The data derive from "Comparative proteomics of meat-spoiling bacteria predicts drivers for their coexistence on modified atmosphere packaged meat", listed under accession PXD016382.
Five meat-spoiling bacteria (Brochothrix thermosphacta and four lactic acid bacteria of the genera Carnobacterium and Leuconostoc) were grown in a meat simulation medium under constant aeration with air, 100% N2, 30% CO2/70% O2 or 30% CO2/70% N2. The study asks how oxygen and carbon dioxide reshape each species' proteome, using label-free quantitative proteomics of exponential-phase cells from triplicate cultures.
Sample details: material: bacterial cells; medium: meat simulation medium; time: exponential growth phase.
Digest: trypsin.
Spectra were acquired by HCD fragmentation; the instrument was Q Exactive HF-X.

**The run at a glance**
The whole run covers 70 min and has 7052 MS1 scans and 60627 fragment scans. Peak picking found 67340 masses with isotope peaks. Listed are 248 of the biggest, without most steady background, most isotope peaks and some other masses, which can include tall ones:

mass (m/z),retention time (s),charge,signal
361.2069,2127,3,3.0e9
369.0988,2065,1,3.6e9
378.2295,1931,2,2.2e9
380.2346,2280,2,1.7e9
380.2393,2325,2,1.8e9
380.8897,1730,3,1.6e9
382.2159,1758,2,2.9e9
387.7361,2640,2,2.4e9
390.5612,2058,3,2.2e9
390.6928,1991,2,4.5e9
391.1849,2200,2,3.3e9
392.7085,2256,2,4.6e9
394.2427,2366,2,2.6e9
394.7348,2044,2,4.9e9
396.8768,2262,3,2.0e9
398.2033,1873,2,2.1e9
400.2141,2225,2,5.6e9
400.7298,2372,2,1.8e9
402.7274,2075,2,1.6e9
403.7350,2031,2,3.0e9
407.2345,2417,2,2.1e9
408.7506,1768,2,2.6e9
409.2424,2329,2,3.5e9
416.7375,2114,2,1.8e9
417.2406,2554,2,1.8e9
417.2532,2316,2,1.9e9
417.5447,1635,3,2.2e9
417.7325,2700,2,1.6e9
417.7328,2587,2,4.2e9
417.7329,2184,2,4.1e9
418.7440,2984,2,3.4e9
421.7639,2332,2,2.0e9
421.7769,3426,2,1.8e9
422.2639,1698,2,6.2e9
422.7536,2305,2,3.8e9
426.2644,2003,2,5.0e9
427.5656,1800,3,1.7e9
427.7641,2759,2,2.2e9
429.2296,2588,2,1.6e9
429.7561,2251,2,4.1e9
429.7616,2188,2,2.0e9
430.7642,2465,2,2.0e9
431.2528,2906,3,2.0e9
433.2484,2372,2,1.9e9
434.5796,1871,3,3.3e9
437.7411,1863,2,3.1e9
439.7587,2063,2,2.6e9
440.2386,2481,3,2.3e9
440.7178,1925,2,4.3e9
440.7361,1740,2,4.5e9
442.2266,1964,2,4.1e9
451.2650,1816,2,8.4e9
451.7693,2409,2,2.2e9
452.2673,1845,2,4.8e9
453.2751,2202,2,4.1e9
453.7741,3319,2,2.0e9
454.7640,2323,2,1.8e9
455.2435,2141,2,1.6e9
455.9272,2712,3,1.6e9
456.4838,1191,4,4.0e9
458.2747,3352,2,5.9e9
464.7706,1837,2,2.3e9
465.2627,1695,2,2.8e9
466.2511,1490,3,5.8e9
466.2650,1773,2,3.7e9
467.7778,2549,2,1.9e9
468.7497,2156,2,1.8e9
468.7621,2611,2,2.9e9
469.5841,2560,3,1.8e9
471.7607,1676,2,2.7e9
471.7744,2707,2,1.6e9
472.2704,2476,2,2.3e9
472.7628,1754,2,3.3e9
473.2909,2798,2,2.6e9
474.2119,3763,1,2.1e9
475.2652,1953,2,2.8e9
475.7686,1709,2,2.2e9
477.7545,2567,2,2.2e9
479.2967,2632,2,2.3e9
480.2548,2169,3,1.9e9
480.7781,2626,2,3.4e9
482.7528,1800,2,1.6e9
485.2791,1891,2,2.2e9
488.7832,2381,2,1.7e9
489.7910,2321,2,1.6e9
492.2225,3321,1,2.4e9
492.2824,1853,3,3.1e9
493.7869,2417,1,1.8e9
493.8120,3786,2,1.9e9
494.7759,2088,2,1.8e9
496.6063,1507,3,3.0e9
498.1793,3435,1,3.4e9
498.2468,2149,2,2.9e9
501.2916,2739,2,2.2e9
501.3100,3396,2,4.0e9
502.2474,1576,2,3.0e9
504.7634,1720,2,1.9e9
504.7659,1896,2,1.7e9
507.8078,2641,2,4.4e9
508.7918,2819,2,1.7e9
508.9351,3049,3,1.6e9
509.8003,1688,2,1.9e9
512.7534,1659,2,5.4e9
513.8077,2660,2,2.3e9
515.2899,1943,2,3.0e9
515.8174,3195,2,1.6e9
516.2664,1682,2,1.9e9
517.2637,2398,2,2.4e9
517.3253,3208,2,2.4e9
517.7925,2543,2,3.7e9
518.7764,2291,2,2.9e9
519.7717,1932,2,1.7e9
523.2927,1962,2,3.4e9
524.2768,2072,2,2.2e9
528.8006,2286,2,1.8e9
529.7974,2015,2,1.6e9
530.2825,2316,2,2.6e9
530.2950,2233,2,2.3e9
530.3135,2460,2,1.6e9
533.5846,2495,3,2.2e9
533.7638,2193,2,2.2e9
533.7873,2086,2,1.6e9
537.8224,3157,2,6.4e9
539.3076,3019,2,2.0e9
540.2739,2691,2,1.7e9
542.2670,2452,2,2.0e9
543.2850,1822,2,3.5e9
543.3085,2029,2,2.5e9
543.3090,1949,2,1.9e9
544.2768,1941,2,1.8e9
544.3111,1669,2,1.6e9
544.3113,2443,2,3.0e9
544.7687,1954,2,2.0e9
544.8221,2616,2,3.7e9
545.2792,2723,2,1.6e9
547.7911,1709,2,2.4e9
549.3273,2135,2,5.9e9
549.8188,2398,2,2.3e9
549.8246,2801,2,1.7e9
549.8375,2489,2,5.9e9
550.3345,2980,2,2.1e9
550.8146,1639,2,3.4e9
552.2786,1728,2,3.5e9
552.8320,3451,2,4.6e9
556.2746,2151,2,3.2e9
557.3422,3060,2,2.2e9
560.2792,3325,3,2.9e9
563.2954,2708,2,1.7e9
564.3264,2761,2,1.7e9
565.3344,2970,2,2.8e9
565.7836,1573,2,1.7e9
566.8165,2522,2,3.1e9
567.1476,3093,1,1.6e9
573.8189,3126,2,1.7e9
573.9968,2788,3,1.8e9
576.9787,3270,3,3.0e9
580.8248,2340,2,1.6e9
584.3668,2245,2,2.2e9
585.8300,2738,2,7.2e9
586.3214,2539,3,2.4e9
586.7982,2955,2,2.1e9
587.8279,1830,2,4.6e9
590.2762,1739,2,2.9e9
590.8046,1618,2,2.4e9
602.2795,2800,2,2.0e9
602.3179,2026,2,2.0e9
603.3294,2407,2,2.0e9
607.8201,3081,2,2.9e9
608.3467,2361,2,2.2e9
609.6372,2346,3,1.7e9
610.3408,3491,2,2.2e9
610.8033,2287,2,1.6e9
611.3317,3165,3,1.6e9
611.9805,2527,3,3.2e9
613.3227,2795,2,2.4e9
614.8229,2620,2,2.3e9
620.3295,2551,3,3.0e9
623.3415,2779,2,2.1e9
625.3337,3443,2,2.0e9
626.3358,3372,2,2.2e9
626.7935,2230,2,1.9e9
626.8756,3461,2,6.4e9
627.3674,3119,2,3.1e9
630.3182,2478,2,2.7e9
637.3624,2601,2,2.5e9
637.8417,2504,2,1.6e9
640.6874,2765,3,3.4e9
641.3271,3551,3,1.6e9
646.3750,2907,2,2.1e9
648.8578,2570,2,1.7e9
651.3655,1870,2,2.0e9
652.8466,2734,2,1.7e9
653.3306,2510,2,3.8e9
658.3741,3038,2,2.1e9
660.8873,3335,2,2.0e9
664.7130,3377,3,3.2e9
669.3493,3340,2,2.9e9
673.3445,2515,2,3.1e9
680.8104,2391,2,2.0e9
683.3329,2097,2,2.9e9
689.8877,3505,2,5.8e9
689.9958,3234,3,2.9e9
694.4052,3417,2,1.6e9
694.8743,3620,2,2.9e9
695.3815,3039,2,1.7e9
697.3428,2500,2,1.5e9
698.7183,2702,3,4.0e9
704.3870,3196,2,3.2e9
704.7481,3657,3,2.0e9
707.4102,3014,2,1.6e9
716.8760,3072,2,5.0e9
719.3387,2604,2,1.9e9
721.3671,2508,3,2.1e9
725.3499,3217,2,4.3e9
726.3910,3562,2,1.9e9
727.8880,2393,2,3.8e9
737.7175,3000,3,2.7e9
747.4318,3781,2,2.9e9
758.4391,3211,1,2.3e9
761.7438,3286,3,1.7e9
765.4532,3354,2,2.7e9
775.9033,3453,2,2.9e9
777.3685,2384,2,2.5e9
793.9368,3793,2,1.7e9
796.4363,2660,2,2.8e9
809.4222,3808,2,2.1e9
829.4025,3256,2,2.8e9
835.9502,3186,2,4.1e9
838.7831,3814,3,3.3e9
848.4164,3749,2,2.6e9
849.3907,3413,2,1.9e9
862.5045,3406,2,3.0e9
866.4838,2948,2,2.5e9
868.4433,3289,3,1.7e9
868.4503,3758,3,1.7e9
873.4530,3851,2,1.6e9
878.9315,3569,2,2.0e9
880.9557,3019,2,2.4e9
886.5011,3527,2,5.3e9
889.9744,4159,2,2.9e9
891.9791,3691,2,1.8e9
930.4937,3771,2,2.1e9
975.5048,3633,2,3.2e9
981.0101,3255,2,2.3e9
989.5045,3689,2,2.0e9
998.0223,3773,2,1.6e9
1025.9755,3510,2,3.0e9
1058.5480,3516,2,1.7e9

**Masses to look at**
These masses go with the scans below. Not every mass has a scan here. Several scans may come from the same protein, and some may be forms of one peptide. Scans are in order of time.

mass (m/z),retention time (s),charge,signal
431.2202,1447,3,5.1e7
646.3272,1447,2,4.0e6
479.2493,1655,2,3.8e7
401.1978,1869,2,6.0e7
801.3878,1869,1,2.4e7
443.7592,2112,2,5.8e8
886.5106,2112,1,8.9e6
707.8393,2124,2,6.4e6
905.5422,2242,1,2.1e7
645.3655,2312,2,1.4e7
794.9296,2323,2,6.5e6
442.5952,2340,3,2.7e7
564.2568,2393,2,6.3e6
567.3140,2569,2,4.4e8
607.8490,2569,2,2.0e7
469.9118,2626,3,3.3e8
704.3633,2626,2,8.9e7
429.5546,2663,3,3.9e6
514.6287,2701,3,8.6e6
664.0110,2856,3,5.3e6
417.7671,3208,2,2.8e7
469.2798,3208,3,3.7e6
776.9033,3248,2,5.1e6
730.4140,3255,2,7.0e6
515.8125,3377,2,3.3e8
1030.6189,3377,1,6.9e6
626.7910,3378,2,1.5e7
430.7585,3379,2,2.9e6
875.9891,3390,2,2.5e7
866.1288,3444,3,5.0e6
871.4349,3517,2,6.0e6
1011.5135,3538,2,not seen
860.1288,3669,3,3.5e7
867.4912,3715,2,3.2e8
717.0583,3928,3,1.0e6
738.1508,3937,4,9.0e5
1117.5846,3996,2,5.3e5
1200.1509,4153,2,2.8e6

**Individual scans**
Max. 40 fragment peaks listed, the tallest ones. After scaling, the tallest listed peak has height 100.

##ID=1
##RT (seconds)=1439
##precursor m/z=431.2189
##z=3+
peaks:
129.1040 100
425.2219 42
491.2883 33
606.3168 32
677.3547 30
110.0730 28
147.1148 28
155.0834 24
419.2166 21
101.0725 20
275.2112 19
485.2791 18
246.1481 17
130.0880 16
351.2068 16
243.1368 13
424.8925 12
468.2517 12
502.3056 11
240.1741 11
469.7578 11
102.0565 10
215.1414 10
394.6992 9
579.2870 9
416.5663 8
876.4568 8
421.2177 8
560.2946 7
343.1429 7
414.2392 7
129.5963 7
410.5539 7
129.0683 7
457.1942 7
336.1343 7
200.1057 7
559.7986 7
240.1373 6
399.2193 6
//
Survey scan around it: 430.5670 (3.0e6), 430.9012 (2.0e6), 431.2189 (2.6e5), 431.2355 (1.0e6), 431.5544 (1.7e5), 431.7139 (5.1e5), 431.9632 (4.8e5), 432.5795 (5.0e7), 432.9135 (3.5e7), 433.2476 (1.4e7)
Labelled peaks: a(1) = 102.0565, imm H = 110.0730, y(1)-NH3 = 130.0880, y(1) = 147.1148, b(3)-H2O = 336.1343, b(6)-H2O^2 = 343.1429, y(7)^2 = 421.2177, b(8)-H2O^2 = 457.1942, y(8)^2 = 469.7578
Best candidate: ESHPHDVEITK
ID confidence: strong
Other contenders: n/a

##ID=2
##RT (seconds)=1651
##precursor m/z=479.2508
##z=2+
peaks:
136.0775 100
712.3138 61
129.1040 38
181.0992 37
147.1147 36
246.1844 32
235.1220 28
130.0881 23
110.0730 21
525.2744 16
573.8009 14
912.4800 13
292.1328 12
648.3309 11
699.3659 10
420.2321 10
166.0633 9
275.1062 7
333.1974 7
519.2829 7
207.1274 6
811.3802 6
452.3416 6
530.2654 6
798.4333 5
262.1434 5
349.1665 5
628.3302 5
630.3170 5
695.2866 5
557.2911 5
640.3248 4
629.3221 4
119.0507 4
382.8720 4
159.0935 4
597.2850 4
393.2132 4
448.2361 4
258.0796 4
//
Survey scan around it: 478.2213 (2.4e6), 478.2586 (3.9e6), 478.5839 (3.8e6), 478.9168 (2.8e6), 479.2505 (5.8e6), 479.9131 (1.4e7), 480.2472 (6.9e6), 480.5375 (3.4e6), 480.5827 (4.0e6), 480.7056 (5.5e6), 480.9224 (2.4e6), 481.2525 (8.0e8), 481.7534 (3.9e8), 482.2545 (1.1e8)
Labelled peaks: y(1)-H2O = 129.1040, y(1)-NH3 = 130.0881, imm Y = 136.0775, y(1) = 147.1147, y(2) = 246.1844, b(5) = 597.2850, b(6)-NH3 = 695.2866, b(6) = 712.3138, b(7) = 811.3802
Best candidate: RGYGYDVK
ID confidence: strong
Other contenders: n/a

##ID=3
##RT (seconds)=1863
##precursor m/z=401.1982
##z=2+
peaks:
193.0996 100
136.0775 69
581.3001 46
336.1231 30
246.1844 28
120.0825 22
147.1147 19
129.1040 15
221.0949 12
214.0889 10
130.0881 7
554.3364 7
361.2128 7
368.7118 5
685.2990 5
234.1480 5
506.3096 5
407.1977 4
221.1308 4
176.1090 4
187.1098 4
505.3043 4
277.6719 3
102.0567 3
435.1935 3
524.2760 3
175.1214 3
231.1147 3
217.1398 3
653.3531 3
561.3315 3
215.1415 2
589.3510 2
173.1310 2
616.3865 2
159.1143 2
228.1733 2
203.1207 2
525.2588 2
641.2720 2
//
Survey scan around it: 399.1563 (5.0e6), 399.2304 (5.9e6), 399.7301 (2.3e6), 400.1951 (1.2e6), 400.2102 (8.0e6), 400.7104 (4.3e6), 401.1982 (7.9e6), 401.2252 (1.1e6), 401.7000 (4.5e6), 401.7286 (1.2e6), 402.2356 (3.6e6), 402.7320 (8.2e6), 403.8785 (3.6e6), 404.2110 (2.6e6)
Labelled peaks: y(1)-H2O = 129.1040, y(1)-NH3 = 130.0881, imm Y = 136.0775, y(1) = 147.1147, a(2) = 193.0996, b(2) = 221.0949, y(2)-H2O = 228.1733, y(2) = 246.1844, int GYD = 336.1231, y(3) = 361.2128, int GYDV = 435.1935, y(4) = 524.2760, y(5) = 581.3001
Best candidate: GYGYDVK
ID confidence: very strong
Other contenders: n/a

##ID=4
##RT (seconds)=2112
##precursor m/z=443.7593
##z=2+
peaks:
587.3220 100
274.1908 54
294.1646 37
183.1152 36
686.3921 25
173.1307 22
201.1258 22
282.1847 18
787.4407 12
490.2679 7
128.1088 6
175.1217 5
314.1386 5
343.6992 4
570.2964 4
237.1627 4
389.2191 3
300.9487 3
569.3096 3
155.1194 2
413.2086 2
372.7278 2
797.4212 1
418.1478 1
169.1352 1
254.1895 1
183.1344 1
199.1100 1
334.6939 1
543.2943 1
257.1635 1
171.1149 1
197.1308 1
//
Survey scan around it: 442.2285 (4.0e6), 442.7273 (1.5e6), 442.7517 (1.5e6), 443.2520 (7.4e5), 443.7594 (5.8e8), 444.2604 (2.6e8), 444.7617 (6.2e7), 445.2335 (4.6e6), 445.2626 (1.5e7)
Labelled peaks: int VP-CO = 169.1352, int PT-CO = 171.1149, a(2) = 173.1307, y(1) = 175.1217, b(2)-H2O = 183.1152, int VP = 197.1308, int PT = 199.1100, b(2) = 201.1258, y(2)-NH3 = 257.1635, y(2) = 274.1908, b(3)-H2O = 282.1847, y(5)^2 = 294.1646, int PTD = 314.1386, y(6)-H2O^2 = 334.6939, y(6)^2 = 343.6992, y(3) = 389.2191, int VPTD = 413.2086, y(4) = 490.2679, y(5)-H2O = 569.3096, y(5)-NH3 = 570.2964, y(5) = 587.3220, y(6) = 686.3921, y(7) = 787.4407
Best candidate: VTVPTDVR
ID confidence: very strong
Other contenders: n/a

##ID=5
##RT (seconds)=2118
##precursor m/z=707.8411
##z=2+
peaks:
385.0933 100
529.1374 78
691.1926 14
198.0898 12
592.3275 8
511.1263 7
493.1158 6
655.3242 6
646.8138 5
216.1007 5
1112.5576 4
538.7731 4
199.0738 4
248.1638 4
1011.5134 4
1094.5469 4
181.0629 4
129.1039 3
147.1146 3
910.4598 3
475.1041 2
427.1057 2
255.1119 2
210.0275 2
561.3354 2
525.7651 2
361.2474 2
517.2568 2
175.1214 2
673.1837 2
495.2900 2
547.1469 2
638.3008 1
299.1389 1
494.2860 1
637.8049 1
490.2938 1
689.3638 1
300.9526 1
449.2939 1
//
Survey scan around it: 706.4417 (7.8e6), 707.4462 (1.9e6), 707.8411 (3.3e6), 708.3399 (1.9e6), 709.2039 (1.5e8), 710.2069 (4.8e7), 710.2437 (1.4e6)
Labelled peaks: no ion series assigned
Best candidate: no peptide assigned

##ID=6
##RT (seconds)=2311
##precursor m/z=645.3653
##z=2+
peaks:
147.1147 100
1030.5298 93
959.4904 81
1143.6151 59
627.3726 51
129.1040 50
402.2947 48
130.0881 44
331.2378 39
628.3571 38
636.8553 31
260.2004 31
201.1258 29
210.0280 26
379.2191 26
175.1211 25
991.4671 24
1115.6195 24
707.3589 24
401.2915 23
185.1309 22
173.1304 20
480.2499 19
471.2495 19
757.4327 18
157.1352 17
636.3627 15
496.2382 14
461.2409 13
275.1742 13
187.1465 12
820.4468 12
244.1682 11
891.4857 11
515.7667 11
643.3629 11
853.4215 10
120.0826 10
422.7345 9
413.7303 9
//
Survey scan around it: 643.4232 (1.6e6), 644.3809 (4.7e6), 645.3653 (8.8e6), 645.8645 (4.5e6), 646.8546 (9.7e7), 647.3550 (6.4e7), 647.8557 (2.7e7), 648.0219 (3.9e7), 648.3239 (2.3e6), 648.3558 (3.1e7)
Labelled peaks: y(1)-H2O = 129.1040, y(1)-NH3 = 130.0881, y(1) = 147.1147, int AI-CO = 157.1352, int IS-CO = 173.1304, int AI = 185.1309, int IS = 201.1258, y(2) = 260.2004, y(3) = 331.2378, b(7)^2 = 379.2191, b(8)-H2O^2 = 413.7303, b(8)^2 = 422.7345, b(9)^2 = 480.2499, b(10)^2 = 515.7667, precursor-H2O^2 = 636.3627, precursor-NH3^2 = 636.8553, b(7) = 757.4327, b(9) = 959.4904, b(10) = 1030.5298, a(11) = 1115.6195, b(11) = 1143.6151
Best candidate: RISSAELSDAIK
ID confidence: strong
Other contenders: n/a

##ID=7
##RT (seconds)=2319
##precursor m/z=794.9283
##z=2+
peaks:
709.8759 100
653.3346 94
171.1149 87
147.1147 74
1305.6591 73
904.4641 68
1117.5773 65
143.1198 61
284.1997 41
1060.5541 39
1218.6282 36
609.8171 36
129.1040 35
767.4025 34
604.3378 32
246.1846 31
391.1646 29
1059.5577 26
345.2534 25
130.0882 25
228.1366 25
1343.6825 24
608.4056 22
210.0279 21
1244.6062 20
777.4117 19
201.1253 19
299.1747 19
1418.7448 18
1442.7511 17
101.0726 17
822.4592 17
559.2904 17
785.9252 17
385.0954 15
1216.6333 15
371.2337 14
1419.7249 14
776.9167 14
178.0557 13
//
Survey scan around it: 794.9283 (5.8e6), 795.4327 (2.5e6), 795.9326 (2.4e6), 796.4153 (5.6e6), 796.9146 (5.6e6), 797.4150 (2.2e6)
Labelled peaks: y(1)-H2O = 129.1040, y(1)-NH3 = 130.0882, a(2) = 143.1198, y(1) = 147.1147, b(2) = 171.1149, int IS = 201.1253, y(2) = 246.1846, b(3) = 284.1997, y(3) = 345.2534, b(4) = 371.2337, y(11)^2 = 559.2904, y(6) = 604.3378, y(12)^2 = 609.8171, y(13)^2 = 653.3346, y(14)^2 = 709.8759, y(7) = 767.4025, precursor-H2O^2 = 785.9252, b(9) = 822.4592, y(8) = 904.4641, y(10) = 1060.5541, y(11) = 1117.5773, y(12) = 1218.6282, b(13) = 1244.6062, y(13) = 1305.6591, b(14) = 1343.6825, y(14) = 1418.7448, b(15) = 1442.7511
Best candidate: AVISTGGVHYSGDVVK
ID confidence: very strong
Other contenders: n/a

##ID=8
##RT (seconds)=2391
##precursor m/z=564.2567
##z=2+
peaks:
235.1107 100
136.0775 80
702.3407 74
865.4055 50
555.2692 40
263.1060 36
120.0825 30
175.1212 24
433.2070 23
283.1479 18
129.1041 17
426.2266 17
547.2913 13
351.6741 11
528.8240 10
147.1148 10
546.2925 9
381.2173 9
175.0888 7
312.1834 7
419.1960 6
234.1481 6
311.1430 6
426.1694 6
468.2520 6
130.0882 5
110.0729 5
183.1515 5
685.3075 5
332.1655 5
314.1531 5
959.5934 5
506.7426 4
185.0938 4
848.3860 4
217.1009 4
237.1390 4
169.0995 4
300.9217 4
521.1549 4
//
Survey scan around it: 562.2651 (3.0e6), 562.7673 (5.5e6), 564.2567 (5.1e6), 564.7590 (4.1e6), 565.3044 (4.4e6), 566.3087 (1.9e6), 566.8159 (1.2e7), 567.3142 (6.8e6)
Labelled peaks: imm H = 110.0729, imm F = 120.0825, imm Y = 136.0775, y(1) = 175.1212, a(2) = 235.1107, b(2) = 263.1060, int FY-CO = 283.1479, int FY = 311.1430, y(2) = 312.1834, y(5)^2 = 351.6741, b(3) = 426.1694, y(3) = 426.2266, y(6)^2 = 433.2070, y(7)^2 = 506.7426, y(4) = 555.2692, y(5)-NH3 = 685.3075, y(5) = 702.3407, y(6)-NH3 = 848.3860, y(6) = 865.4055
Best candidate: DFYFENHR
ID confidence: very strong
Other contenders: n/a

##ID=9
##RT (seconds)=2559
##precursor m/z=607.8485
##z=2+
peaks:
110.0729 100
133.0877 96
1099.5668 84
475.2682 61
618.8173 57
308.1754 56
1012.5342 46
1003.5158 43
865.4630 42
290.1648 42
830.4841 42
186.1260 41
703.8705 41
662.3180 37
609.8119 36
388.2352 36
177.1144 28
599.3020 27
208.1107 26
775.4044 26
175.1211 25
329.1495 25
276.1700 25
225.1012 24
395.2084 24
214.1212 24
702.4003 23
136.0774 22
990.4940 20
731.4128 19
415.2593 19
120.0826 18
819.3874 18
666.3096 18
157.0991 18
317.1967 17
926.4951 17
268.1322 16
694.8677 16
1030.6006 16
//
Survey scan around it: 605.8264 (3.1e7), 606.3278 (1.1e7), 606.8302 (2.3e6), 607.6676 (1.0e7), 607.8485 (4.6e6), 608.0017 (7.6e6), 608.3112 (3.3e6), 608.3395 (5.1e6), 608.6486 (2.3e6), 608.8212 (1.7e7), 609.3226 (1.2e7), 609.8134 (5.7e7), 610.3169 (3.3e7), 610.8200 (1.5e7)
Labelled peaks: a(2) = 157.0991, b(3)-H2O = 268.1322, y(7) = 731.4128, y(8) = 830.4841, b(9)-H2O = 865.4630, y(10) = 1030.6006
Best candidate: SPTVVQALSGQK
ID confidence: strong
Other contenders: n/a

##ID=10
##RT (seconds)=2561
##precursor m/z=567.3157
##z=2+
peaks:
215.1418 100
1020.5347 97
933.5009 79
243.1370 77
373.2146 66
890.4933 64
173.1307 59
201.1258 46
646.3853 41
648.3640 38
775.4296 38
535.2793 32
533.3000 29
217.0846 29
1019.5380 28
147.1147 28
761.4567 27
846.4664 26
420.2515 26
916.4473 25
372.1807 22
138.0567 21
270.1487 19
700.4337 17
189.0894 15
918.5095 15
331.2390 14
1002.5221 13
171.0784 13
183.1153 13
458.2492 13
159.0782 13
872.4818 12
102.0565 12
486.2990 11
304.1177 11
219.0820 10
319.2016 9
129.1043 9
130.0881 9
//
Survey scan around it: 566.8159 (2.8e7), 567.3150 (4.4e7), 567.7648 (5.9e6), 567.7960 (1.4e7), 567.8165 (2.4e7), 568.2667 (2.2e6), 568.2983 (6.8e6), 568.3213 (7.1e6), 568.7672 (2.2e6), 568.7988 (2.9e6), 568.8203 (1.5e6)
Labelled peaks: imm E = 102.0565, y(1)-H2O = 129.1043, y(1)-NH3 = 130.0881, y(1) = 147.1147, int SA = 159.0782, a(2) = 173.1307, b(2)-H2O = 183.1153, b(2) = 201.1258, b(3)-H2O = 270.1487, y(3) = 331.2390, y(9)-H2O^2 = 458.2492, y(5) = 533.3000, y(6) = 646.3853, y(7) = 775.4296, y(8) = 846.4664, y(9) = 933.5009, y(10)-H2O = 1002.5221, y(10) = 1020.5347
Best candidate: ISSAELSDAIK
ID confidence: very strong
Other contenders: n/a
Another precursor seems to contribute: IEELLDTTAK, 2+, precursor 566.82. Ions: b(2) = 243.1370, y(3) = 319.2016, b(3) = 372.1807, y(4) = 420.2515, y(5) = 535.2793, y(6) = 648.3640, y(8) = 890.4933, y(9) = 1019.5380

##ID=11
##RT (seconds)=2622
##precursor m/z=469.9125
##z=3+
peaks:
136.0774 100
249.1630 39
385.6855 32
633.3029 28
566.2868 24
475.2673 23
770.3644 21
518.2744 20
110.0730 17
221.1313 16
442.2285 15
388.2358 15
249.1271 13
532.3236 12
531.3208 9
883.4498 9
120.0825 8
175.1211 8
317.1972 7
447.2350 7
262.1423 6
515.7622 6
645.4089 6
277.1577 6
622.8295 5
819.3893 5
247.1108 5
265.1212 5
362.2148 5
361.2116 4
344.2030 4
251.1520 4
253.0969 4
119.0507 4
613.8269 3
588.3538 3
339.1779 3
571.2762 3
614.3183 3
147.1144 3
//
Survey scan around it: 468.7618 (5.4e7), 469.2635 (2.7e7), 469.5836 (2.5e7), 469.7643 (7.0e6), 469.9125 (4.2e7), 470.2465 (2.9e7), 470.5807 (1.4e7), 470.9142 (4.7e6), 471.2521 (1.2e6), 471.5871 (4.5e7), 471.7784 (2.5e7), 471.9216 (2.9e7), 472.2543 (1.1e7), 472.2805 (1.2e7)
Labelled peaks: imm H = 110.0730, imm F = 120.0825, imm Y = 136.0774, y(1) = 175.1211, int TF-CO = 221.1313, int TF = 249.1271, a(2) = 249.1630, int LH = 251.1520, int HD = 253.0969, b(2) = 277.1577, int LTF-H2O = 344.2030, int LTF = 362.2148, y(7)^2 = 385.6855, y(8)^2 = 442.2285, y(4) = 447.2350, y(9)^2 = 515.7622, y(5) = 518.2744, y(10)^2 = 566.2868, y(11)-H2O^2 = 613.8269, y(11)-NH3^2 = 614.3183, y(11)^2 = 622.8295, y(6) = 633.3029, y(7) = 770.3644, y(8) = 883.4498
Best candidate: YLTFLHDAGTNR
ID confidence: very strong
Other contenders: n/a
Another precursor seems to contribute: GIHSFYNLSAAAR, 3+, precursor 469.58. Ions: y(3) = 317.1972, y(4) = 388.2358, y(5) = 475.2673, y(6) = 588.3538, b(7) = 819.3893

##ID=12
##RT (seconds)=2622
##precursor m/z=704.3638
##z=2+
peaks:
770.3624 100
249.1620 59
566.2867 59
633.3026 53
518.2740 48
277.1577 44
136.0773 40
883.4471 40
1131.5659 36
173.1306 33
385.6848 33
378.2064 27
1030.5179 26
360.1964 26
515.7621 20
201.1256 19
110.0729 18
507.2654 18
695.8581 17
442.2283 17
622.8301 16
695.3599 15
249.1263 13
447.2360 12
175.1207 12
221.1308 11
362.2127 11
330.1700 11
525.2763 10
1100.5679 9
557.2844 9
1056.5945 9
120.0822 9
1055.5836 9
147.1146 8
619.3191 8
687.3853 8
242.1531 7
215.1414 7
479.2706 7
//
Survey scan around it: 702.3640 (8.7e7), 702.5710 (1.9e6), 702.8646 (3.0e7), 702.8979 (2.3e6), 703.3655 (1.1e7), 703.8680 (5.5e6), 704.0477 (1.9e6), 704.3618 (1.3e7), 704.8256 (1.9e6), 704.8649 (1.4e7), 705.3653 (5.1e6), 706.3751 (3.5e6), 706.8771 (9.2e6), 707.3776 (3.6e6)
The same neutral mass as scan 11, in a different charge state and at about the same time. Shared peaks include scan 11's y(6), y(7), y(7)^2, y(8), y(8)^2, y(9)^2, y(10)^2 and y(11)^2.
Labelled peaks: imm H = 110.0729, imm F = 120.0822, imm Y = 136.0773, y(1) = 175.1207, int LT = 215.1414, int TF-CO = 221.1308, int TF = 249.1263, a(2) = 249.1620, b(2) = 277.1577, b(3)-H2O = 360.1964, int LTF = 362.2127, b(3) = 378.2064, y(7)^2 = 385.6848, y(8)^2 = 442.2283, y(4) = 447.2360, b(4)-H2O = 507.2654, y(9)^2 = 515.7621, y(5) = 518.2740, b(4) = 525.2763, y(10)-H2O^2 = 557.2844, y(10)^2 = 566.2867, y(11)^2 = 622.8301, y(6) = 633.3026, precursor-H2O^2 = 695.3599, precursor-H2O^2 13C = 695.8581, y(7) = 770.3624, y(8) = 883.4471, y(9) = 1030.5179, y(10) = 1131.5659
Best candidate: YLTFLHDAGTNR
ID confidence: very strong
Other contenders: n/a

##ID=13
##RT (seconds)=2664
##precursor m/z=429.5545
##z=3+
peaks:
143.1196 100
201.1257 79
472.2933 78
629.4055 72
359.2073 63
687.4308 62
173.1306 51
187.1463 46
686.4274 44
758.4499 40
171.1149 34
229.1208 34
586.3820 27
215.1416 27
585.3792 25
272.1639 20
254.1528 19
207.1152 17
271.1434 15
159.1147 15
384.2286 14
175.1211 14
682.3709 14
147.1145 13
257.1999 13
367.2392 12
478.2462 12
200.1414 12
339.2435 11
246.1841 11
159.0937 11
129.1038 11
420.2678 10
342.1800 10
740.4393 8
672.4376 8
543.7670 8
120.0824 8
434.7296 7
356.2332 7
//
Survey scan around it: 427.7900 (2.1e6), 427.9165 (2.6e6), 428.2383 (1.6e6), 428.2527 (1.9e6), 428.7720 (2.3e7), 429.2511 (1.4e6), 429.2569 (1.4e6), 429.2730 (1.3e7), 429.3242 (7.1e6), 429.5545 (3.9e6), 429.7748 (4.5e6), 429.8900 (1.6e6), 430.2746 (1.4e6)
Labelled peaks: imm W = 159.0937, a(2) = 173.1306, y(1) = 175.1211, b(2) = 201.1257, y(7)^2 = 434.7296, y(8)^2 = 478.2462, y(9)^2 = 543.7670, y(6) = 682.3709
Best candidate: SIMSWGHEIAR
ID confidence: very strong
Other contenders: n/a

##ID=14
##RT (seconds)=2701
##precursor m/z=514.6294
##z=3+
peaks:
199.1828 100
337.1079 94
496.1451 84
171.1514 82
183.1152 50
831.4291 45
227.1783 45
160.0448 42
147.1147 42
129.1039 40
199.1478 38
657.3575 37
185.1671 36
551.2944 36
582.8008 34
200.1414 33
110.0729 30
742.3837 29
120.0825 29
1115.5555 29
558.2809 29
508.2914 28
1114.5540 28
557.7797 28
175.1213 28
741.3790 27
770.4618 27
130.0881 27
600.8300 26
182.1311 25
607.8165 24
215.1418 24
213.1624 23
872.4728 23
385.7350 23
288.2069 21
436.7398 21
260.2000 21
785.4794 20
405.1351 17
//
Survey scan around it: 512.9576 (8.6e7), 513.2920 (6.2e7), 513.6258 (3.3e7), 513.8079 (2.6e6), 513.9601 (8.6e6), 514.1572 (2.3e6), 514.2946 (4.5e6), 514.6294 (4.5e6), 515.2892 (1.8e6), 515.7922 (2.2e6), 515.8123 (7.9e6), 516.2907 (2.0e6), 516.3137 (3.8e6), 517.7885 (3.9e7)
Labelled peaks: imm H = 110.0729, imm F = 120.0825, y(1)-H2O = 129.1039, y(1)-NH3 = 130.0881, y(1) = 147.1147, a(2) = 200.1414, y(2) = 260.2000, y(7)^2 = 436.7398, precursor-H2O^3 = 508.2914, y(9)^2 = 551.2944, b(10)-H2O^2 = 582.8008, y(10)^2 = 600.8300, y(7) = 872.4728
Best candidate: QVIVTQHDFNVLK picked at isotope +1
ID confidence: very strong
Other contenders: n/a

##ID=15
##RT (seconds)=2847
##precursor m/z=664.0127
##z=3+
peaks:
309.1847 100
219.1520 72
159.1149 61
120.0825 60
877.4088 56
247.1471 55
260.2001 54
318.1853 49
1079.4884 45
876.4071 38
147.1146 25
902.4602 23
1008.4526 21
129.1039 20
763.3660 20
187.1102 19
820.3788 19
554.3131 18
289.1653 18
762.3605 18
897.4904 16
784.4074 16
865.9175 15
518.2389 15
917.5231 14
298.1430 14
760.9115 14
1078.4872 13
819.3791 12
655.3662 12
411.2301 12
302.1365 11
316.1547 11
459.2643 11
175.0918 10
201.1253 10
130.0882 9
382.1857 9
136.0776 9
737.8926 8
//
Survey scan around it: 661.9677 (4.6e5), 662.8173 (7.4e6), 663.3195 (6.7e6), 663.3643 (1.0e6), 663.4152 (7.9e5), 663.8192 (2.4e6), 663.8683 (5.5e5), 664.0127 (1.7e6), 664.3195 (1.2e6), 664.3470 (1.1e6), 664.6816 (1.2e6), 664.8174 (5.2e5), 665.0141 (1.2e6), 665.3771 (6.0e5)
Labelled peaks: imm F = 120.0825, y(1)-H2O = 129.1039, y(1)-NH3 = 130.0882, imm Y = 136.0776, y(1) = 147.1146, a(2) = 159.1149, b(2) = 187.1102, y(2) = 260.2001, b(3) = 302.1365, y(8)^2 = 459.2643, y(12)^2 = 737.8926, b(15)^2 = 865.9175, y(15)^2 = 902.4602, y(8) = 917.5231
Best candidate: SVDVDHEKYPNAFLDLK
ID confidence: strong
Other contenders: n/a
Another precursor seems to contribute: FVAMGGPFGGDGGR, 2+, precursor 662.82. Ions: b(2) = 247.1471, y(3) = 289.1653, b(3) = 318.1853, y(6) = 518.2389, y(8) = 762.3605, y(9) = 819.3791, y(10) = 876.4071, y(12) = 1078.4872

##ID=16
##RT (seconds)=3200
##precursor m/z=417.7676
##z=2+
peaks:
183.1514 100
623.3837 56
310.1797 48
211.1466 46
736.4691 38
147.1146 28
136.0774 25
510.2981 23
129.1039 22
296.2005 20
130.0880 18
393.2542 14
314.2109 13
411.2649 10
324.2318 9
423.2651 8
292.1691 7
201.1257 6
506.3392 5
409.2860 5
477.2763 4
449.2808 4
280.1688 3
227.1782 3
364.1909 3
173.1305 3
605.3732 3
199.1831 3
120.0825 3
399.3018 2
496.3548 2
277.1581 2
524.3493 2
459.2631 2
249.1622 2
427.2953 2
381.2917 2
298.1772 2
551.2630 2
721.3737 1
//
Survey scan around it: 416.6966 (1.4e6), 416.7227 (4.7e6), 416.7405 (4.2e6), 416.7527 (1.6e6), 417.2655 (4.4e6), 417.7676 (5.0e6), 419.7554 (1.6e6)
Labelled peaks: y(1)-H2O = 129.1039, y(1)-NH3 = 130.0880, imm Y = 136.0774, y(1) = 147.1146, a(2) = 173.1305, b(2) = 201.1257, y(2)-H2O = 292.1691, b(3)-H2O = 296.2005, y(2) = 310.1797, b(3) = 314.2109, int LLP = 324.2318, b(4)-H2O = 393.2542, b(4) = 411.2649, y(3) = 423.2651, a(5) = 496.3548, b(5)-H2O = 506.3392, b(5) = 524.3493
Best candidate: SLLPLYK picked at isotope +1
ID confidence: moderate
Other contenders: n/a

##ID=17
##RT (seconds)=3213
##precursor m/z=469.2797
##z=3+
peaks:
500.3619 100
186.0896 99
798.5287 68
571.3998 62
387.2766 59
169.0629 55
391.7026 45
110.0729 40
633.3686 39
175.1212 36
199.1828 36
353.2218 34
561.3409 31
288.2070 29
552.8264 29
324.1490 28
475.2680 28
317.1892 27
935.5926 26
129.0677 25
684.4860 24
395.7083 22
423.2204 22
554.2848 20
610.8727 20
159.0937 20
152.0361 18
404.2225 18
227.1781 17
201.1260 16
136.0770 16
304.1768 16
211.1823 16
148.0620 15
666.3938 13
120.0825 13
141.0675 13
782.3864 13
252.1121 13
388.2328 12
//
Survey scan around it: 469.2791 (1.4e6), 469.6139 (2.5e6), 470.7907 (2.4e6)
Labelled peaks: imm H = 110.0729, imm W = 159.0937, b(2)-NH3 = 169.0629, y(1) = 175.1212, b(2) = 186.0896, int HN = 252.1121, y(2) = 288.2070, int WH = 324.1490, y(3) = 387.2766, int VWH = 423.2204, y(4) = 500.3619, y(9)-NH3^2 = 552.8264, y(9)^2 = 561.3409, y(5) = 571.3998, y(10)^2 = 610.8727, y(11)-NH3^2 = 666.3938, y(6) = 684.4860, y(7) = 798.5287, y(8) = 935.5926
Best candidate: GQVWHNLALVLR
ID confidence: very strong
Other contenders: n/a

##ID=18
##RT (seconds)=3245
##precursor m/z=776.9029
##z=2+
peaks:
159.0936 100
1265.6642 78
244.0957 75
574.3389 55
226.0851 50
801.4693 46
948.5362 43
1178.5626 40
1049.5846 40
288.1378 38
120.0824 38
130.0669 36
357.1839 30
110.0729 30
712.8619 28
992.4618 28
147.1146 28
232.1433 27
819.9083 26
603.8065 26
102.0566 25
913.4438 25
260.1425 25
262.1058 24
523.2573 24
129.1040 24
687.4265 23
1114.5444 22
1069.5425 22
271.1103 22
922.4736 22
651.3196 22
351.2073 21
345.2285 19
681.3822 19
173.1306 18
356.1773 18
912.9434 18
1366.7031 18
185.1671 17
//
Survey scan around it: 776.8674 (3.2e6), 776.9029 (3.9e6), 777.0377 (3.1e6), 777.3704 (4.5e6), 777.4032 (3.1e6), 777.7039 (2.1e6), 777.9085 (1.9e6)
Labelled peaks: imm E = 102.0566, imm F = 120.0824, imm W = 159.0936, y(2) = 232.1433, a(2) = 260.1425, b(2) = 288.1378, y(3) = 345.2285, y(5) = 574.3389, y(6) = 687.4265, y(7) = 801.4693, y(8) = 948.5362, y(9) = 1049.5846, y(11) = 1265.6642, y(12) = 1366.7031
Best candidate: WTSETFNITQLGR
ID confidence: very strong
Other contenders: n/a

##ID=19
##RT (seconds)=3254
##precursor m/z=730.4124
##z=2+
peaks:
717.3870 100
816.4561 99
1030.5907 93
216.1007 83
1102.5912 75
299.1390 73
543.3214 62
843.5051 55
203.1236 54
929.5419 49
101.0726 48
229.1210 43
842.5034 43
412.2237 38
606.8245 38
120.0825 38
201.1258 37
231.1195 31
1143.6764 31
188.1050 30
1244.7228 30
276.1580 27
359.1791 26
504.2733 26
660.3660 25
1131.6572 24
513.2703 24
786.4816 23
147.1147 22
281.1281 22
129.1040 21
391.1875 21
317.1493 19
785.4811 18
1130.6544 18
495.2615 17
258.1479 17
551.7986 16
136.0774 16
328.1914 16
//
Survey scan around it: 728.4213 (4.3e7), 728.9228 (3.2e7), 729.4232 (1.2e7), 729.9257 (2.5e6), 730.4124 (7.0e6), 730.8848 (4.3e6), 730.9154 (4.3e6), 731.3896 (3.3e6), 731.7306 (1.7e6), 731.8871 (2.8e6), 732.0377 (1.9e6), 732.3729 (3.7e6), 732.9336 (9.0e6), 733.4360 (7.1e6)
Labelled peaks: y(1)-H2O = 129.1040, y(1) = 147.1147, a(2) = 188.1050, int LD-CO = 201.1258, b(2) = 216.1007, int LD = 229.1210, y(2)-H2O = 258.1479, y(2) = 276.1580, b(3)-H2O = 299.1390, b(3) = 317.1493, int VLD = 328.1914, y(3) = 391.1875, b(4)-H2O = 412.2237, y(4) = 504.2733, b(5)-H2O = 513.2703, y(6) = 660.3660, y(7) = 717.3870, y(8) = 816.4561, y(9) = 929.5419, y(10) = 1030.5907, y(11) = 1143.6764, y(12) = 1244.7228
Best candidate: NTTLTIVGGVLDEK
ID confidence: very strong
Other contenders: n/a

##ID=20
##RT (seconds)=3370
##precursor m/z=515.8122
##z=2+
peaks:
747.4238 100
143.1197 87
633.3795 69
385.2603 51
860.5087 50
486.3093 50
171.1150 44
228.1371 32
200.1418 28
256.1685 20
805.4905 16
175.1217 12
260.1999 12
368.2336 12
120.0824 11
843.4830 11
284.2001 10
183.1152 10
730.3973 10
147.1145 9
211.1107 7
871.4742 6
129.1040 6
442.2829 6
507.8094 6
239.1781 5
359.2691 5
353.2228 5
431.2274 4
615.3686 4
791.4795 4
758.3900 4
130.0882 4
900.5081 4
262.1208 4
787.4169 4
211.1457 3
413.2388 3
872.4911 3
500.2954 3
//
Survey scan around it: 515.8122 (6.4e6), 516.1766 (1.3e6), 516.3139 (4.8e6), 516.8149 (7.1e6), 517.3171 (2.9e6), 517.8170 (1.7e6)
Labelled peaks: imm F = 120.0824, a(2) = 143.1197, b(2) = 171.1150, y(1) = 175.1217, int LN-CO = 200.1418, int PL = 211.1457, int LN = 228.1371, int NF = 262.1208, b(3) = 284.2001, y(3)-NH3 = 368.2336, y(3) = 385.2603, y(4) = 486.3093, y(5)-H2O = 615.3686, y(5) = 633.3795, y(6)-NH3 = 730.3973, y(6) = 747.4238, y(7)-NH3 = 843.4830, y(7) = 860.5087
Best candidate: GILNFTPLR
ID confidence: very strong
Other contenders: n/a

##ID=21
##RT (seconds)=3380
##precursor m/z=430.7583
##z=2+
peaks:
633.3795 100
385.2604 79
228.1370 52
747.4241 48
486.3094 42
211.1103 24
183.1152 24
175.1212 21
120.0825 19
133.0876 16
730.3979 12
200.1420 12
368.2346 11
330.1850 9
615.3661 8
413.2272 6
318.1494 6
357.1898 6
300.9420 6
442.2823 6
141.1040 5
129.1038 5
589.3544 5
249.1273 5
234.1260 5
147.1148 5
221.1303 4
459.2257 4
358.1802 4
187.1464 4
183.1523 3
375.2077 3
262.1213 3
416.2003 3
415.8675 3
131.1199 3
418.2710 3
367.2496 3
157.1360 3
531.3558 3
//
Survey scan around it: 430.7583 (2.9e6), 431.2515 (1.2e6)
Compared with scan 20, this peptide measures about 170.11 Da lighter. The two peak together, so the shorter may have broken off the longer in the ion source. Recurring here: that scan's y(1), y(3), y(4), y(5) and y(6).
Labelled peaks: imm F = 120.0825, y(1) = 175.1212, a(2) = 200.1420, b(2)-NH3 = 211.1103, int FT-CO = 221.1303, b(2) = 228.1370, int NF-CO = 234.1260, int FT = 249.1273, int NF = 262.1213, b(3)-NH3 = 358.1802, y(3)-H2O = 367.2496, y(3)-NH3 = 368.2346, b(3) = 375.2077, y(3) = 385.2604, b(4)-NH3 = 459.2257, y(4) = 486.3094, y(5)-H2O = 615.3661, y(5) = 633.3795, y(6)-NH3 = 730.3979, y(6) = 747.4241
Best candidate: LNFTPLR
ID confidence: very strong
Other contenders: n/a

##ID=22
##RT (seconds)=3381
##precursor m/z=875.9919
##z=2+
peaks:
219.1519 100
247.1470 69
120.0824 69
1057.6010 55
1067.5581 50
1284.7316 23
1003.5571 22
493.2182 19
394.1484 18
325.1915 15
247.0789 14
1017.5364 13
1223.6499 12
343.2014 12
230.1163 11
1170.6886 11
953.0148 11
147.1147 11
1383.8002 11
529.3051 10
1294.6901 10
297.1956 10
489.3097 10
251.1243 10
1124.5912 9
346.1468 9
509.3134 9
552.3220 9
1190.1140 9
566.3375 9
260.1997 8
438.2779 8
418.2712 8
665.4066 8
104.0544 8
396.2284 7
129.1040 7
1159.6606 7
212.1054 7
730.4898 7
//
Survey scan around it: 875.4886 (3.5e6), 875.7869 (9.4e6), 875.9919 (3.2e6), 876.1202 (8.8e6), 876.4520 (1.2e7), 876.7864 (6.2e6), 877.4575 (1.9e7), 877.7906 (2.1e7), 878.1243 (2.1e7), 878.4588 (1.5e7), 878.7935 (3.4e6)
Labelled peaks: imm M = 104.0544, y(1)-H2O = 129.1040, y(1) = 147.1147, b(3)-H2O = 212.1054, b(3) = 230.1163, y(2) = 260.1997, b(4)-H2O = 325.1915, b(4) = 343.2014, b(5)-H2O = 438.2779, b(6)-H2O = 509.3134, b(7)-H2O = 566.3375, b(8)-H2O = 665.4066, y(9)-CH4SO = 1003.5571, y(9) = 1067.5581, y(11) = 1223.6499, y(12) = 1294.6901
Best candidate: AGTILAGVPIYAM[Oxidation]TDLK picked at isotope +1
ID confidence: strong
Other contenders: n/a

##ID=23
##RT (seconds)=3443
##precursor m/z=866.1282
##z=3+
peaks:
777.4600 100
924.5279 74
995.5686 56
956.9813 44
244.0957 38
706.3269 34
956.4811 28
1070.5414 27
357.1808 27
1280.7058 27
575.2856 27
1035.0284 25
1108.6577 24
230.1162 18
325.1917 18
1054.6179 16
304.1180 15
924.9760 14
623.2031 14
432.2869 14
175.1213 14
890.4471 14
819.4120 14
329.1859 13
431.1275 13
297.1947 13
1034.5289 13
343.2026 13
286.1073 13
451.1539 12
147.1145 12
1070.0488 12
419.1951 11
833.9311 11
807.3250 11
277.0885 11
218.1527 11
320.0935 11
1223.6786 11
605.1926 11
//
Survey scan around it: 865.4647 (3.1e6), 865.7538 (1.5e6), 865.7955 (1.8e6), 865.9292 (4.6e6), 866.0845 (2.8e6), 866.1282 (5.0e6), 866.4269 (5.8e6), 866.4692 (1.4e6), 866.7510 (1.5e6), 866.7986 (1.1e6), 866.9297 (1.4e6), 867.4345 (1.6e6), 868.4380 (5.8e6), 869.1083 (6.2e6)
Labelled peaks: y(1) = 175.1213, b(3) = 230.1162, b(4)-H2O = 325.1917, b(4) = 343.2026, y(16)^2 = 956.4811, y(16)^2 13C = 956.9813, y(18)^2 = 1034.5289, y(18)^2 13C = 1035.0284, y(19)^2 = 1070.0488, y(19)^2 13C = 1070.5414
Best candidate: AGTILAGVPIYAMTDLKEQM[Oxidation]TAQR picked at isotope +2
ID confidence: weak
Other contenders: AGTILAGVPIYAM[Oxidation]TDLKEQMTAQR picked at isotope +2, very weak

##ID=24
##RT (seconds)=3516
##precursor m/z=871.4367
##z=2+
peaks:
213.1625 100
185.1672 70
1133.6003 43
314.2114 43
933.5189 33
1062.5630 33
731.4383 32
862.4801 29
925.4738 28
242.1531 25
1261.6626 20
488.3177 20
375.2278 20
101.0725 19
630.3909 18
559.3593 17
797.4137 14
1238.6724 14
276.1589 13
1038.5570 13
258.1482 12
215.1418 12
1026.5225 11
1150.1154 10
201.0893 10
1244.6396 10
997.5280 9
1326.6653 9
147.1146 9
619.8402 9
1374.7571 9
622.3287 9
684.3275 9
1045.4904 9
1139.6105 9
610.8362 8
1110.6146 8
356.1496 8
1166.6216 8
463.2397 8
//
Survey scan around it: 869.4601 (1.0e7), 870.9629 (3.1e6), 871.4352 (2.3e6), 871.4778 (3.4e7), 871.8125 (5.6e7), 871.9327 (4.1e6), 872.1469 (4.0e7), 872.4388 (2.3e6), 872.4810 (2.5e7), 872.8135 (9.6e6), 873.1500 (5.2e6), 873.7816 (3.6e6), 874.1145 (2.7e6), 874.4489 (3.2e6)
Labelled peaks: y(8) = 1045.4904, y(11) = 1326.6653
Best candidate: MGLNPALVYDMYAQR
ID confidence: weak
Other contenders: n/a

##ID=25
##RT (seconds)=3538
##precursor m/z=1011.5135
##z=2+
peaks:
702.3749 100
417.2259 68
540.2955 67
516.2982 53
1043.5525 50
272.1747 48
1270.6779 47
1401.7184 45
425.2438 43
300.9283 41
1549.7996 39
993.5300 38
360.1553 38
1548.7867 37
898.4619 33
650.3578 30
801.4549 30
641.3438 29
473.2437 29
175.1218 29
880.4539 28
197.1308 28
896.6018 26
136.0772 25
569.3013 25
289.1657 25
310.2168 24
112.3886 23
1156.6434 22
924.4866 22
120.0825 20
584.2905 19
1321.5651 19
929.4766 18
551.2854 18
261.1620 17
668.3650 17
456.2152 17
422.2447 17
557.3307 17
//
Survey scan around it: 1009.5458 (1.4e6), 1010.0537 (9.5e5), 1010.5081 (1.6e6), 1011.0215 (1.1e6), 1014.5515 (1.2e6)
Labelled peaks: imm F = 120.0825, y(1) = 175.1218, int LF = 261.1620, y(2) = 289.1657, b(4) = 360.1553, y(3) = 417.2259, b(5)-NH3 = 456.2152, b(5) = 473.2437, y(4) = 516.2982, y(5) = 702.3749, y(6) = 801.4549, y(8) = 1043.5525, y(9) = 1156.6434, y(10) = 1270.6779, y(11) = 1401.7184, y(12) = 1548.7867, y(12) 13C = 1549.7996
Best candidate: SSGQLFMNLNQVWVQNR picked at isotope +1
ID confidence: very strong
Other contenders: n/a

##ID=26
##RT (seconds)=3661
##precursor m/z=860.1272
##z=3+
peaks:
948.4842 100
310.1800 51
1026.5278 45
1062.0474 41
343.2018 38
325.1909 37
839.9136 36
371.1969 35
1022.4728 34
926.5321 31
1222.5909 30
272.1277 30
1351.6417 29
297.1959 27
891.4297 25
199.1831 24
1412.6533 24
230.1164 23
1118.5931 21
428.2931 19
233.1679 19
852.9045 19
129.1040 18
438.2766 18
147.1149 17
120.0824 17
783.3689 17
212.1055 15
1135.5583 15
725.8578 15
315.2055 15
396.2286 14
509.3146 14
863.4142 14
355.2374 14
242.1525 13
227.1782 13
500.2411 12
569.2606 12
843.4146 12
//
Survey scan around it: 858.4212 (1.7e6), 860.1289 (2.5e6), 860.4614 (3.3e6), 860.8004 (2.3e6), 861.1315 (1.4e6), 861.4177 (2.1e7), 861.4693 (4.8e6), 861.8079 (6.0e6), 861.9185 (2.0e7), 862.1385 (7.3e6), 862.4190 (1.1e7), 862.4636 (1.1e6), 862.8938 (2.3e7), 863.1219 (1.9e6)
Labelled peaks: int IL-CO = 199.1831, b(3)-H2O = 212.1055, int IL = 227.1782, b(3) = 230.1164, int LAG = 242.1525, a(4) = 315.2055, b(4)-H2O = 325.1909, b(4) = 343.2018, int ILAG = 355.2374, b(5)-H2O = 438.2766, b(6)-H2O = 509.3146, y(14)^2 = 843.4146, y(7) = 863.4142, y(16)^2 = 948.4842, y(18)^2 = 1026.5278, y(19)^2 = 1062.0474, y(20)^2 = 1118.5931
Best candidate: AGTILAGVPIYAMTDLKEQMTAQR
ID confidence: strong
Other contenders: n/a

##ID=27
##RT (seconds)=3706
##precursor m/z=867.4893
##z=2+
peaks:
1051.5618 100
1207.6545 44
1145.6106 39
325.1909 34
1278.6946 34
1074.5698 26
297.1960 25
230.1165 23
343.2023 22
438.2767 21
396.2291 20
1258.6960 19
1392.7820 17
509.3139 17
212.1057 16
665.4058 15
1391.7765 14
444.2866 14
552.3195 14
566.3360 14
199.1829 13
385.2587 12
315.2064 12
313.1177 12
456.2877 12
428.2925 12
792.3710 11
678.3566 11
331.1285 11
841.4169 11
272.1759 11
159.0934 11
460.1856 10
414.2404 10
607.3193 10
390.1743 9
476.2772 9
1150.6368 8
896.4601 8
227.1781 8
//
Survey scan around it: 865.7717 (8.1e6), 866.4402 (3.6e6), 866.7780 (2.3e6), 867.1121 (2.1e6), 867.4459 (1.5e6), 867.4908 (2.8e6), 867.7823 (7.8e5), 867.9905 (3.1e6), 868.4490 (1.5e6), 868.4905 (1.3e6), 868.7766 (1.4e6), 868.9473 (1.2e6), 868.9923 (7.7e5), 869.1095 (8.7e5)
Labelled peaks: int IL-CO = 199.1829, b(3)-H2O = 212.1057, int IL = 227.1781, b(3) = 230.1165, a(4) = 315.2064, b(4)-H2O = 325.1909, b(4) = 343.2023, a(5) = 428.2925, b(5)-H2O = 438.2767, b(5) = 456.2877, y(4) = 476.2772, b(6)-H2O = 509.3139, b(7)-H2O = 566.3360, y(5) = 607.3193, b(8)-H2O = 665.4058, y(6) = 678.3566, y(7) = 841.4169, y(9) = 1051.5618, y(10) = 1150.6368, y(11) = 1207.6545, b(13) = 1258.6960, y(12) = 1278.6946, y(13) = 1391.7765, y(13) 13C = 1392.7820
Best candidate: AGTILAGVPIYAMTDLK
ID confidence: very strong
Other contenders: n/a

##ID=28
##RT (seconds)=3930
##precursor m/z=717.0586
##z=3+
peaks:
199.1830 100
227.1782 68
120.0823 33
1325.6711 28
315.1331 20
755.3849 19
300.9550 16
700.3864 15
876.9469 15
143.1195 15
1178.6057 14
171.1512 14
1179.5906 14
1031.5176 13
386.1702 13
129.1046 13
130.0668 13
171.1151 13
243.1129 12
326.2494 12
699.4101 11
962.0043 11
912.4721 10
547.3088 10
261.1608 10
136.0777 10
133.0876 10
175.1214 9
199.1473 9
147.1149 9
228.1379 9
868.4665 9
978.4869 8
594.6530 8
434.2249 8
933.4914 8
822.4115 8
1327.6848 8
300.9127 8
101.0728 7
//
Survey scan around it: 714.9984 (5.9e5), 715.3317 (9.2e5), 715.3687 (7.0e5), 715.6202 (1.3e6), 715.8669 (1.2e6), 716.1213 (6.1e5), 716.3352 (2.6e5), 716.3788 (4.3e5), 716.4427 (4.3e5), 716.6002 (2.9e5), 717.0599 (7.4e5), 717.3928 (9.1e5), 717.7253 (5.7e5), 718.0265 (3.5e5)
Labelled peaks: imm F = 120.0823, y(1)-H2O = 129.1046, imm Y = 136.0777, int VA-CO = 143.1195, y(1) = 147.1149, int VA = 171.1151, a(2) = 199.1830, b(2) = 227.1782, int LN = 228.1379, y(2) = 261.1608, int AGAD = 315.1331, b(3) = 326.2494, y(6) = 755.3849, y(7) = 868.4665, y(15)^2 = 876.9469, y(16)^2 = 912.4721, y(17)^2 = 962.0043, y(8) = 1031.5176, y(9) = 1178.6057, y(10) = 1325.6711
Best candidate: LIVAGADAIFFYLHDELNK
ID confidence: very strong
Other contenders: n/a

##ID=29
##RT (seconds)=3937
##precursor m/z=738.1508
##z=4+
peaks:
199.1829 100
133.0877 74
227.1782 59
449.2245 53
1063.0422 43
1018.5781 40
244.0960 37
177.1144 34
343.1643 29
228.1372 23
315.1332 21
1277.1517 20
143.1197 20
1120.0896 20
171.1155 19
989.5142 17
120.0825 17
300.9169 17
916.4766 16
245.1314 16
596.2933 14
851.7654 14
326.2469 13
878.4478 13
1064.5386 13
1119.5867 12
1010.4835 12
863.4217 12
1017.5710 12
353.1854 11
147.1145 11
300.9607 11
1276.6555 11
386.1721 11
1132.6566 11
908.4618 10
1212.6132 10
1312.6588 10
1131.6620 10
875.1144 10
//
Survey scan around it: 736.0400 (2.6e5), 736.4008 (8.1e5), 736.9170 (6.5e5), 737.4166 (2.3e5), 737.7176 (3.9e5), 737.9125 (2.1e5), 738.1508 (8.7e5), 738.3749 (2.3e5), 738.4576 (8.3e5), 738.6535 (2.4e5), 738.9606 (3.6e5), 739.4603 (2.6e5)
Labelled peaks: imm F = 120.0825, y(1) = 147.1145, a(2) = 199.1829, b(2) = 227.1782, int VAG = 228.1372, int GAD = 244.0960, int AGAD = 315.1332, b(3) = 326.2469, int NDI = 343.1643, y(23)^3 = 875.1144, y(16)^2 = 989.5142, y(17)^2 = 1063.0422, y(18)^2 = 1119.5867, y(18)^2 13C = 1120.0896, y(20)^2 = 1212.6132, y(22)^2 = 1276.6555, y(22)^2 13C = 1277.1517
Best candidate: LIVAGADAIFFYLHDELNKETNDIVK picked at isotope +1
ID confidence: strong
Other contenders: n/a

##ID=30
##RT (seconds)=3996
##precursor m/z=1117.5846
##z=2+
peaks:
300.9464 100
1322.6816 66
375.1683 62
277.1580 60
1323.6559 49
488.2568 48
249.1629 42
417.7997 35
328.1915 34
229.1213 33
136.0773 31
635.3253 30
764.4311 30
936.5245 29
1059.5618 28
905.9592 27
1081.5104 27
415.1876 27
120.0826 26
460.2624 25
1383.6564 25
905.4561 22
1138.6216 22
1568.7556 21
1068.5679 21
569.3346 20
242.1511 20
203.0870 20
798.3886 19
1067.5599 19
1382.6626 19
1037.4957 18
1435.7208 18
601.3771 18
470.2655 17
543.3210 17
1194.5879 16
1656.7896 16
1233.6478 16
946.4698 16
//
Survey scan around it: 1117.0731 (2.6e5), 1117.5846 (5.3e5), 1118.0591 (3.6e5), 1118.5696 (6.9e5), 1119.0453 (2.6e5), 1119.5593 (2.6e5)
Labelled peaks: no ion series assigned
Best candidate: none found

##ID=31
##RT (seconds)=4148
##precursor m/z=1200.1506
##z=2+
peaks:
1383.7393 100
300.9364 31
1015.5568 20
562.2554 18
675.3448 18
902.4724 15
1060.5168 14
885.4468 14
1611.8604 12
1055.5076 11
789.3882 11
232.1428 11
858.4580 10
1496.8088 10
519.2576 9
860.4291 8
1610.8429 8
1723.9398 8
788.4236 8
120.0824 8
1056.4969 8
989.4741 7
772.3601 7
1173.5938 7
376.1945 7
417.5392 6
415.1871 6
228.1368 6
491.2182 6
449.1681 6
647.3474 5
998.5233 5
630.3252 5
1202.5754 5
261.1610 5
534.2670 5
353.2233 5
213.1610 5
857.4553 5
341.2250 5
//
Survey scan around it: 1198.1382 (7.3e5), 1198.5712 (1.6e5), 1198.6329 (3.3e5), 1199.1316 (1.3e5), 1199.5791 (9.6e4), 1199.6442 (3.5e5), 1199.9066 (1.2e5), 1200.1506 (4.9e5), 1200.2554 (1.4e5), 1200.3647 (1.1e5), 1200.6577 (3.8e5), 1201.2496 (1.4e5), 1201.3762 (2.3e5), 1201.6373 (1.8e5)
Labelled peaks: imm F = 120.0824, int LN = 228.1368, y(2) = 232.1428, int FI = 261.1610, b(4) = 415.1871, int ADDF = 449.1681, int DDFI = 491.2182, y(5) = 519.2576, b(5) = 562.2554, a(6) = 647.3474, b(6) = 675.3448, y(8)-NH3 = 772.3601, b(7) = 788.4236, y(8) = 789.3882, y(9) = 860.4291, b(8)-NH3 = 885.4468, b(8) = 902.4724, y(10) = 989.4741, b(9)-NH3 = 998.5233, b(9) = 1015.5568, y(11) = 1060.5168, y(12) = 1173.5938, y(14) = 1383.7393, y(15) = 1496.8088, b(16) = 1723.9398
Best candidate: LADDFILNIPIIAEANGVATDGR picked at isotope +1
ID confidence: very strong
Other contenders: n/a

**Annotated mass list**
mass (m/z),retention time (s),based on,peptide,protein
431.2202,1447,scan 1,ESHPHDVEITK,IMP dehydrogenase (A0AB35FZQ5)
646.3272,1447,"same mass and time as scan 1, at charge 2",ESHPHDVEITK,IMP dehydrogenase (A0AB35FZQ5)
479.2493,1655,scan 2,RGYGYDVK,rex
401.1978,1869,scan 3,GYGYDVK,rex
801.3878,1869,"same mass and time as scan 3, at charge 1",GYGYDVK,rex
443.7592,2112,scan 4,VTVPTDVR,rex
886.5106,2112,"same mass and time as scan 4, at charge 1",VTVPTDVR,rex
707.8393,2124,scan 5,no label,-
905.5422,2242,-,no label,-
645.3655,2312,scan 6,RISSAELSDAIK,rex
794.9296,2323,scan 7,AVISTGGVHYSGDVVK,IMP dehydrogenase (A0AB35FZQ5)
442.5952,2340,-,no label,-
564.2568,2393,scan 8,DFYFENHR,Glycosyltransferase (A0AB35G052)
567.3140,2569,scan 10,ISSAELSDAIK,rex
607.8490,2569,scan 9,SPTVVQALSGQK,Aquaporin (A0AB35FVI0)
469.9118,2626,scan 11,YLTFLHDAGTNR,rex
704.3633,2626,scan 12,YLTFLHDAGTNR,rex
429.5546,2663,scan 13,SIMSWGHEIAR,Glycosyltransferase (A0AB35G052)
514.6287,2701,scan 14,QVIVTQHDFNVLK picked at isotope +1,Glycosyltransferase (A0AB35G052)
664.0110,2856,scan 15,SVDVDHEKYPNAFLDLK,IMP dehydrogenase (A0AB35FZQ5)
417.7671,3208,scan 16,SLLPLYK picked at isotope +1 (uncertain),-
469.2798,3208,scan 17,GQVWHNLALVLR,Glycosyltransferase (A0AB35G052)
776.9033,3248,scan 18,WTSETFNITQLGR,Glycosyltransferase (A0AB35G052)
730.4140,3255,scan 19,NTTLTIVGGVLDEK,Glycosyltransferase (A0AB35G052)
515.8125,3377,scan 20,GILNFTPLR,rex
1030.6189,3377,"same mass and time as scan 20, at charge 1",GILNFTPLR,rex
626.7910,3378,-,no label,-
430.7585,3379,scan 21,LNFTPLR,rex
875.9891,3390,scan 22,AGTILAGVPIYAM[Oxidation]TDLK picked at isotope +1,rex
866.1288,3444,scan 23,AGTILAGVPIYAMTDLKEQM[Oxidation]TAQR picked at isotope +2 (site uncertain),rex
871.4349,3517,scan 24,MGLNPALVYDMYAQR (uncertain),"Glycosyltransferase (A0AB35G052), if the peptide is right"
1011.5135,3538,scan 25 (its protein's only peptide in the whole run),SSGQLFMNLNQVWVQNR picked at isotope +1,Integral membrane protein (A0AB35G1Y7) (rests on one peptide)
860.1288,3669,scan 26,AGTILAGVPIYAMTDLKEQMTAQR,rex
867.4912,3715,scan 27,AGTILAGVPIYAMTDLK,rex
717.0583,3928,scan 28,LIVAGADAIFFYLHDELNK,IMP dehydrogenase (A0AB35FZQ5)
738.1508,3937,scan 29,LIVAGADAIFFYLHDELNKETNDIVK picked at isotope +1,IMP dehydrogenase (A0AB35FZQ5)
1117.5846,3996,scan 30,no label,-
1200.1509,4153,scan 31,LADDFILNIPIIAEANGVATDGR picked at isotope +1,IMP dehydrogenase (A0AB35FZQ5)

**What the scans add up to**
- Scans 1, 7, 15, 28, 29 and 31: 6 peptides of IMP dehydrogenase (KII88_04455, A0AB35FZQ5). These scans cover residues 35-57, 88-104, 126-151, 219-234 and 309-319 of its 326 residues.
- Scans 2, 3, 4, 6, 10, 11, 12, 20, 21, 22, 23, 26 and 27: 10 peptides of Redox-sensing transcriptional repressor Rex (rex, A0AB35G1J7). These scans cover residues 21-43, 62-69, 123-146 and 173-189 of its 216 residues.
- Scans 8, 13, 14, 17, 18 and 19: 6 peptides of Glycosyltransferase (KII88_06700, A0AB35G052). These scans cover residues 104-114, 176-183, 207-219, 227-252 and 260-272 of its 286 residues. Scan 24 may belong here too.